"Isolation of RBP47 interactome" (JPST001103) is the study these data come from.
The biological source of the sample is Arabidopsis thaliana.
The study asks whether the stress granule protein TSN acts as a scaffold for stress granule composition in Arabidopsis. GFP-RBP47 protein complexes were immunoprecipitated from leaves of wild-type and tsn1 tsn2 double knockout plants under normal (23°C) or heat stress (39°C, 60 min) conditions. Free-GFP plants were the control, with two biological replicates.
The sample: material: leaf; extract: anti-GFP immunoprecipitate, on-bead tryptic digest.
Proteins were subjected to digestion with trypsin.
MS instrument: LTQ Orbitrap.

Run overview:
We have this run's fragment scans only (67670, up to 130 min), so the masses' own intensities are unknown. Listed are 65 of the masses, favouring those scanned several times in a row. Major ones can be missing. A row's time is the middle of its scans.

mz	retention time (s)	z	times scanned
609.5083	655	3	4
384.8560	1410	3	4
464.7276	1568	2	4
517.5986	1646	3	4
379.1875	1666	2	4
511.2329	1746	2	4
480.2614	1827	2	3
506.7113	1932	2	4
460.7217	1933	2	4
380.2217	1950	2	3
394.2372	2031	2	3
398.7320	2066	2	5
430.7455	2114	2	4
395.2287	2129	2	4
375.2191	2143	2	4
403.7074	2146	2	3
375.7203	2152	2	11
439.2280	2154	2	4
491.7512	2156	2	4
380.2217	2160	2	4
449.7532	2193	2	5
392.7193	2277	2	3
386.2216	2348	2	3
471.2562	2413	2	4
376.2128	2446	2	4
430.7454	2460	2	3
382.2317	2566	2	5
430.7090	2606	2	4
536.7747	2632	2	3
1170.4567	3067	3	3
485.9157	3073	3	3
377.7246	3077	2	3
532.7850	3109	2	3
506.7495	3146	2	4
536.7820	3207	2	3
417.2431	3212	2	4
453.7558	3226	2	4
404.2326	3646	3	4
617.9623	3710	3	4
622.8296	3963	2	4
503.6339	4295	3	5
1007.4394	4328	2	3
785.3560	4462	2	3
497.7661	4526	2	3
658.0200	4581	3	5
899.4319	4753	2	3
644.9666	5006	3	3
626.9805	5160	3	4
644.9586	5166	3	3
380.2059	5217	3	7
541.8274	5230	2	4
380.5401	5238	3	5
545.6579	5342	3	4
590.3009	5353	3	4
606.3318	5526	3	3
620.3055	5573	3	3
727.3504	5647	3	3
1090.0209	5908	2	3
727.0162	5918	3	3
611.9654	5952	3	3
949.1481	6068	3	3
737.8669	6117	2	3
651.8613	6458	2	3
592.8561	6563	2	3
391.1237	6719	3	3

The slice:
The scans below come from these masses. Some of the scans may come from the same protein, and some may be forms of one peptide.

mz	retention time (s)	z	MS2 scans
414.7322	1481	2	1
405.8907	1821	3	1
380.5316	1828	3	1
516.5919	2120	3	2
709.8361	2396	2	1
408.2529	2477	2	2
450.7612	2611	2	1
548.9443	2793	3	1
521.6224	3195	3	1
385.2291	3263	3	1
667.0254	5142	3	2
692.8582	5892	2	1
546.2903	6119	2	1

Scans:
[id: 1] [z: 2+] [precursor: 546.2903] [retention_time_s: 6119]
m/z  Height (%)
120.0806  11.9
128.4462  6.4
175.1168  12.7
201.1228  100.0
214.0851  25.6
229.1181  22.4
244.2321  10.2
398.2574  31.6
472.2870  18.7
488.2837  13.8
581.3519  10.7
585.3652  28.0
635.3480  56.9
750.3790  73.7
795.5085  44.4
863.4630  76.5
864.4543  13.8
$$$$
Assignment: DIIDFLAER
Estimated confidence: 99%
Close rivals: none close
Source protein: Uncharacterized protein (At4g37090, A0A5S9XZC8)
Peaks accounted for:
120.0806  Imm-F
175.1168  y1
201.1228  a2
229.1181  b2
488.2837  y4
635.3480  y5
750.3790  y6
863.4630  y7

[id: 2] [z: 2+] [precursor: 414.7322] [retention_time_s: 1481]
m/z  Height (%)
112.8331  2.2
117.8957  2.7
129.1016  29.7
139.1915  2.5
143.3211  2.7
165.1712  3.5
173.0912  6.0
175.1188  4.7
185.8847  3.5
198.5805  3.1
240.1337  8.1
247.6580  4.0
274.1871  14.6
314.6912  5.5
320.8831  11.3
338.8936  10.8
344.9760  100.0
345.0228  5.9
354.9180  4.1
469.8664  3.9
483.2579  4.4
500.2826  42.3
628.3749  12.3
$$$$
Assignment: AEKPEVR
Estimated confidence: 80%
Close rivals: none of these, 20%
Source protein: Large ribosomal subunit protein eL24y (RPL24B, P38666) (or a close relative), if the peptide is right
Peaks accounted for:
173.0912  a2
175.1188  y1
274.1871  y2
314.6912  y5²⁺
483.2579  y4-NH3
500.2826  y4
628.3749  y5

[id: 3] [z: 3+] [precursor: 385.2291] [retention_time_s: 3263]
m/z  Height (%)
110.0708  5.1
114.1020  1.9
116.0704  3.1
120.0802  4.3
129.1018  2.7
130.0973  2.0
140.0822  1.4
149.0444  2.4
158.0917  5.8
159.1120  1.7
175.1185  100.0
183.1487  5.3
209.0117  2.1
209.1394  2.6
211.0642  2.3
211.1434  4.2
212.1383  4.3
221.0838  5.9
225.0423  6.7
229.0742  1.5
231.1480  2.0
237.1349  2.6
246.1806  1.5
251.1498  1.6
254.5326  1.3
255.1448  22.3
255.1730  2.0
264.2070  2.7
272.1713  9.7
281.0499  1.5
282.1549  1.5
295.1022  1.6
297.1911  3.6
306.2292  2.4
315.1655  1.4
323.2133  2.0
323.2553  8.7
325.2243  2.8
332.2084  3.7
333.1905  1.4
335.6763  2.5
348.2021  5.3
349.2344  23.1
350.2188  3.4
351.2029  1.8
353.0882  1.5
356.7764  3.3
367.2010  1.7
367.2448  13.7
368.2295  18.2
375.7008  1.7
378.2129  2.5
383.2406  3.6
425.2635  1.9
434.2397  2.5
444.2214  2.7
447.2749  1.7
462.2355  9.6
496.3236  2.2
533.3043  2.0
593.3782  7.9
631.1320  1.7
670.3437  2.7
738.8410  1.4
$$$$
Assignment: KGEFVPLHVK
Estimated confidence: 90%
Close rivals: none close
Source protein: Histone deacetylase HDT1 (HDT1, Q9FVE6)
Peaks accounted for:
110.0708  Imm-H
120.0802  Imm-F
129.1018  y1-H2O
246.1806  y2
297.1911  y5²⁺
315.1655  b3
383.2406  y3
434.2397  a4
444.2214  b4-H2O
462.2355  b4
496.3236  y4
593.3782  y5

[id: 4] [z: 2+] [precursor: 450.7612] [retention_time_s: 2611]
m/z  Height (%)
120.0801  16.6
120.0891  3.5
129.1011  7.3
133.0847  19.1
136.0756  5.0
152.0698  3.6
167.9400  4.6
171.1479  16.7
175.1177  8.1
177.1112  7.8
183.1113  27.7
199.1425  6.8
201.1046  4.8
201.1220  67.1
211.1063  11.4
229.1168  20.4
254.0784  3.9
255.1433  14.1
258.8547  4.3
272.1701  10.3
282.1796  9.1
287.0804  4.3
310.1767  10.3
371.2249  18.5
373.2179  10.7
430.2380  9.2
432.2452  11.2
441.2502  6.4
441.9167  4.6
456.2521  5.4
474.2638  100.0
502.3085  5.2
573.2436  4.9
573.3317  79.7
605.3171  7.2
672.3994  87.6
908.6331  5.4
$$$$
Assignment: EVVVTTPR
Estimated confidence: 99%
Close rivals: none close
Source protein: Protein MAK16 homolog (At1g23280, F4I4Q1)
Peaks accounted for:
171.1479  int VV-CO
175.1177  y1
199.1425  int VV
201.1220  a2
211.1063  b2-H2O
229.1168  b2
255.1433  y2-NH3
272.1701  y2
310.1767  b3-H2O
373.2179  y3
456.2521  y4-H2O
474.2638  y4
573.3317  y5
672.3994  y6

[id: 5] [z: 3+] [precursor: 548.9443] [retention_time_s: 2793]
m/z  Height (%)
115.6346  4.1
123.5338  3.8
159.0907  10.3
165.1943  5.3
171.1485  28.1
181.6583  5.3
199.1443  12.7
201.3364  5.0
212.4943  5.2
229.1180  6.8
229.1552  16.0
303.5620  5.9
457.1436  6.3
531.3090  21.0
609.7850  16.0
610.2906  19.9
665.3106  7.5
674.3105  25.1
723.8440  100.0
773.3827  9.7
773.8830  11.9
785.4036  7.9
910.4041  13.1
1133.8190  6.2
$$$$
Assignment: VVVEVEQEDADTRR
Estimated confidence: 90%
Close rivals: none close
Source protein: Protein MAK16 homolog (At1g23280, F4I4Q1)
Peaks accounted for:
171.1485  a2
199.1443  b2
229.1180  int VE
609.7850  y10²⁺
610.2906  y10²⁺ iso1
665.3106  y11-H2O²⁺
674.3105  y11²⁺
723.8440  y12²⁺
773.3827  y13²⁺
773.8830  y13²⁺ iso1

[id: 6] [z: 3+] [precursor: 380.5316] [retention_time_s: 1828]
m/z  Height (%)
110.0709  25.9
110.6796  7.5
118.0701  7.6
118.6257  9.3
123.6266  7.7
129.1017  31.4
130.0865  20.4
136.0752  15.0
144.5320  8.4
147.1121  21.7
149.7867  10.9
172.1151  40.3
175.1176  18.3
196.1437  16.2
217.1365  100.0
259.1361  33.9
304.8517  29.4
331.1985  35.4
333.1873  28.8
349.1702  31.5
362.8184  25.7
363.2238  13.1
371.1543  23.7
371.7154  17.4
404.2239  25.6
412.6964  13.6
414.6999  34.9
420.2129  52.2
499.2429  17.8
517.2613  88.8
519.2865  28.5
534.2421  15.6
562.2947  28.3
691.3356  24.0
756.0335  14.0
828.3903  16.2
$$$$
Assignment: TPIHESAATGR
Estimated confidence: 99%
Close rivals: none close
Source protein: hypothetical protein (AT9943_LOCUS7267, A0A7G2EBR4)
Peaks accounted for:
110.0709  Imm-H
175.1176  y1
333.1873  y3
404.2239  y4
414.6999  y8²⁺
562.2947  y6
691.3356  y7
828.3903  y8

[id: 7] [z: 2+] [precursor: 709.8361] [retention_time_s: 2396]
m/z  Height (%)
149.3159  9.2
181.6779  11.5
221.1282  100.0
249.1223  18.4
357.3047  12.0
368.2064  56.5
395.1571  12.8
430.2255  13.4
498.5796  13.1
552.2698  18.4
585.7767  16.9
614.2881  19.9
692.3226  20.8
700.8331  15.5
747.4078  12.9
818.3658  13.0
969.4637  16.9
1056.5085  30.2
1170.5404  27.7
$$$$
Assignment: TFNSGNALESHNK
Estimated confidence: 90%
Close rivals: none close
Source protein: Histone deacetylase HDT1 (HDT1, Q9FVE6)
Peaks accounted for:
221.1282  a2
249.1223  b2
585.7767  y11²⁺
614.2881  y5
700.8331  precursor-H2O²⁺
969.4637  y9
1056.5085  y10
1170.5404  y11

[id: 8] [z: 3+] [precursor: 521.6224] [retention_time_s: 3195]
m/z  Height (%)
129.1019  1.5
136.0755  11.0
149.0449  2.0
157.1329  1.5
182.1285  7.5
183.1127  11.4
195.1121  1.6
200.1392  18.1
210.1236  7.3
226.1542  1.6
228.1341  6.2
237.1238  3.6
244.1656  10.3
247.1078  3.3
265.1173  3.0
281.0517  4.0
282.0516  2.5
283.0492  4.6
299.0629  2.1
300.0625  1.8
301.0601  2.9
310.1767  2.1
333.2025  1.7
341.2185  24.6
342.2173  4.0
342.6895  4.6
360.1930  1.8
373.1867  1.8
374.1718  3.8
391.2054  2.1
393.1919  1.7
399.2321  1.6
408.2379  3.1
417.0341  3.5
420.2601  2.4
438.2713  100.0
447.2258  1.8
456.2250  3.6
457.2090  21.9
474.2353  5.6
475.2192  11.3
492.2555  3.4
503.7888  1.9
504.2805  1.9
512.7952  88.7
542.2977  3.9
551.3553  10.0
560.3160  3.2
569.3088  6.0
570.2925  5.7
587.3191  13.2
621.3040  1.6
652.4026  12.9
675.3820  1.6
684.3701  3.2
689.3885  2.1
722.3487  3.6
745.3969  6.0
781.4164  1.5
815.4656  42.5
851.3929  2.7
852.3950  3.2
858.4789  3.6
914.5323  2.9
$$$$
Assignment: KVYVGQAQDGISAVK
Estimated confidence: 40%
Close rivals: none of these, 60%
Source protein: PYK10-binding protein 1 (PBP1, O04314) (or a close relative), if the peptide is right
Peaks accounted for:
129.1019  y1-H2O
136.0755  Imm-Y
675.3820  b6
689.3885  y7
Likely also present: KKENPLETEVMSR, 3+, precursor 520.94. Ions: y3 393.1919, y5 621.3040, y6 722.3487, y7 851.3929

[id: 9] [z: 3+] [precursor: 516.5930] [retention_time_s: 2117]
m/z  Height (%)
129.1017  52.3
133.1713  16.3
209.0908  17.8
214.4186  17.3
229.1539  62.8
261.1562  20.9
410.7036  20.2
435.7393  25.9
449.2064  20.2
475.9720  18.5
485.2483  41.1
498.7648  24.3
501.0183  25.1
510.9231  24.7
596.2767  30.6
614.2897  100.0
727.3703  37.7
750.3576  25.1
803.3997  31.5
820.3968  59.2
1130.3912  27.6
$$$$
Assignment: KTFNSGNALESHNK with an M+1 precursor
Estimated confidence: 90%
Close rivals: none close
Source protein: Histone deacetylase HDT1 (HDT1, Q9FVE6)
Peaks accounted for:
129.1017  y1-H2O
261.1562  y2
410.7036  b8²⁺
485.2483  y4
596.2767  y5-H2O
614.2897  y5
727.3703  y6
820.3968  b8

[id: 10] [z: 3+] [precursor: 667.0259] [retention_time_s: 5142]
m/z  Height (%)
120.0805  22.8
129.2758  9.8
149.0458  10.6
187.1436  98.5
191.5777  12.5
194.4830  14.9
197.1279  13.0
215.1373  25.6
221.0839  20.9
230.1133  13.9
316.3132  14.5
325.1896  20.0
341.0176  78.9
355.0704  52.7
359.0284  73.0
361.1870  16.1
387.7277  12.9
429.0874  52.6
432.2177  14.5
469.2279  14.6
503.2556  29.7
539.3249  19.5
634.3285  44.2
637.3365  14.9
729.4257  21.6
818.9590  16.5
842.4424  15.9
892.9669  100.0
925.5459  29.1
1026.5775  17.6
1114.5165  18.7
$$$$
Assignment: TITGFQTHSTPVLLAAGER
Estimated confidence: 90%
Close rivals: none close
Source protein: 26S proteasome non-ATPase regulatory subunit 2 homolog A (RPN1A, Q9SIV2) (or a close relative)
Peaks accounted for:
120.0805  Imm-F
187.1436  a2
197.1279  b2-H2O
215.1373  b2
230.1133  int QT
361.1870  y3
432.2177  y4
503.2556  y5
729.4257  y7
842.4424  y16²⁺
892.9669  y17²⁺
925.5459  y9
1026.5775  y10

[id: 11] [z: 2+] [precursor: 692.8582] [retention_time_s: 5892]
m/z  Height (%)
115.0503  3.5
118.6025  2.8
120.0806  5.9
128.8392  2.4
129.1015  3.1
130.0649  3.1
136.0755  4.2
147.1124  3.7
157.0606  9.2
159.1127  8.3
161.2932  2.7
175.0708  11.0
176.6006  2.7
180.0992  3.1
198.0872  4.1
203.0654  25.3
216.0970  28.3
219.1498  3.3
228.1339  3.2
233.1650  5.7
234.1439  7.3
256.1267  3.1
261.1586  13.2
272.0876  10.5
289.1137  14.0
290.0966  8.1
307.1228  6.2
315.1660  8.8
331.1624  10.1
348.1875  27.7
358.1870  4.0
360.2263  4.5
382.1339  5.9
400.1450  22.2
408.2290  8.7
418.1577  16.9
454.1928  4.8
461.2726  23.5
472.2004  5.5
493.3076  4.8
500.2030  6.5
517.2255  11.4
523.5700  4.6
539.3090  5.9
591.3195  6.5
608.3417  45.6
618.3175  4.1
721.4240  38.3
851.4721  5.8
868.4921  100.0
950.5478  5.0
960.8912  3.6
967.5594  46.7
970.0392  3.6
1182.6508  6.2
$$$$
Assignment: SDSQVFLFLNSK
Estimated confidence: 99%
Close rivals: none close
Source protein: Large ribosomal subunit protein eL24y (RPL24B, P38666) (or a close relative)
Peaks accounted for:
120.0806  Imm-F
129.1015  y1-H2O
147.1124  y1
175.0708  a2
198.0872  int SQ-H2O
203.0654  b2
216.0970  int SQ
228.1339  int QV
233.1650  int FL-CO
234.1439  y2
261.1586  int FL
272.0876  b3-H2O
290.0966  b3
315.1660  int SQV
331.1624  y3-NH3
348.1875  y3
360.2263  int VFL
400.1450  b4-H2O
408.2290  int FLF
418.1577  b4
461.2726  y4
500.2030  b5-NH3
517.2255  b5
539.3090  y9-H2O²⁺
591.3195  y5-NH3
608.3417  y5
721.4240  y6
851.4721  y7-NH3
868.4921  y7
967.5594  y8
1182.6508  y10

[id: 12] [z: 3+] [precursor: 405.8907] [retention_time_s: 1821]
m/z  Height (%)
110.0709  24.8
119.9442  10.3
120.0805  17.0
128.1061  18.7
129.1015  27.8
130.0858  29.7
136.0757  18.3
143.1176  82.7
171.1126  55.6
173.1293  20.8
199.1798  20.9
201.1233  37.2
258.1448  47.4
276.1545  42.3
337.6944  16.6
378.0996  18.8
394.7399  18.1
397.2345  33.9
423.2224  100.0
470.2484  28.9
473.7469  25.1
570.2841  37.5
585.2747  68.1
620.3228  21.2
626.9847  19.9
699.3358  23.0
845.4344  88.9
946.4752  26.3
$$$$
Assignment: VAVTPQKTDEK
Estimated confidence: 99%
Close rivals: none close
Source protein: Histone deacetylase HDT1 (HDT1, Q9FVE6)
Peaks accounted for:
129.1015  y1-H2O
130.0858  y1-NH3
143.1176  a2
171.1126  b2
173.1293  int VT-CO
201.1233  int VT
258.1448  y2-H2O
276.1545  y2
423.2224  y7²⁺
473.7469  y8²⁺
570.2841  int PQKTD
620.3228  y5
845.4344  y7
946.4752  y8

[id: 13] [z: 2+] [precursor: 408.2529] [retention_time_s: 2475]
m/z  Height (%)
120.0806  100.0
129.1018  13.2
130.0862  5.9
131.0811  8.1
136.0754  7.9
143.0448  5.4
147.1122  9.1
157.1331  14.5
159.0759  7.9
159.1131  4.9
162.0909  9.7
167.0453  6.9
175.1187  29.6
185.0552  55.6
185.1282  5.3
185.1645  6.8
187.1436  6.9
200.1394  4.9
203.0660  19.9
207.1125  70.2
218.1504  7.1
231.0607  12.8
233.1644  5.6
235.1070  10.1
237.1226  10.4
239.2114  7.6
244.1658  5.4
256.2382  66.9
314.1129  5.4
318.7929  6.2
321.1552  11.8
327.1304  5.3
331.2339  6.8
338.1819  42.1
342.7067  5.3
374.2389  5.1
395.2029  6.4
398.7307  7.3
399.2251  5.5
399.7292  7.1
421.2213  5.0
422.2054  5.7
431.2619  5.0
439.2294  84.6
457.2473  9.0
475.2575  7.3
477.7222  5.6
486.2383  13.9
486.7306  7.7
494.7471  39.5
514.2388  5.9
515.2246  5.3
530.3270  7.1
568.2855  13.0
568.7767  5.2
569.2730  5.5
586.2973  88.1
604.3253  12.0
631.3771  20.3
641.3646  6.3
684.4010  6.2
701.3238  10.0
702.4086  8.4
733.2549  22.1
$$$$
Assignment: LATGAALAK
Estimated confidence: 90%
Close rivals: none close
Source protein: Uncharacterized protein (At4g37090, A0A5S9XZC8)
Peaks accounted for:
129.1018  y1-H2O
130.0862  y1-NH3
147.1122  y1
157.1331  a2
185.1282  b2
200.1394  y2-H2O
218.1504  y2
331.2339  y3
342.7067  y8-H2O²⁺
530.3270  y6
631.3771  y7
684.4010  y8-H2O
702.4086  y8

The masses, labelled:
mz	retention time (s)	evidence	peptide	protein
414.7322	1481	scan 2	AEKPEVR (uncertain)	RPL24B (or a close relative), if the peptide is right
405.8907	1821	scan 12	VAVTPQKTDEK	HDT1
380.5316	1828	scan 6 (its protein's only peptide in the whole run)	TPIHESAATGR	hypothetical protein (A0A7G2EBR4) (rests on one peptide)
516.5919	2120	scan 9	KTFNSGNALESHNK with an M+1 precursor	HDT1
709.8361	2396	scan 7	TFNSGNALESHNK	HDT1
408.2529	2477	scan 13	LATGAALAK	Uncharacterized protein (A0A5S9XZC8)
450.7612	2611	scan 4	EVVVTTPR	Protein MAK16 homolog (F4I4Q1)
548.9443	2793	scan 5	VVVEVEQEDADTRR	Protein MAK16 homolog (F4I4Q1)
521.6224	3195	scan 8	KVYVGQAQDGISAVK (only a guess)	PBP1 (or a close relative), if the peptide is right
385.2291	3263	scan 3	KGEFVPLHVK	HDT1
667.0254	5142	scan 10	TITGFQTHSTPVLLAAGER	RPN1A (or a close relative)
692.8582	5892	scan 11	SDSQVFLFLNSK	RPL24B (or a close relative)
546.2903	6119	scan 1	DIIDFLAER	Uncharacterized protein (A0A5S9XZC8)

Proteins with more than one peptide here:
- Scans 1 and 13: 2 peptides of Uncharacterized protein (At4g37090, A0A5S9XZC8). These scans cover residues 91-99 and 172-180 of its 186 residues.
- Scans 3, 7, 9 and 12: 4 peptides of Histone deacetylase HDT1 (HDT1, Q9FVE6). These scans cover residues 38-47, 191-201 and 225-238 of its 245 residues.
- Scans 4 and 5: 2 peptides of Protein MAK16 homolog (At1g23280, F4I4Q1). These scans cover residues 131-138 and 283-296 of its 303 residues.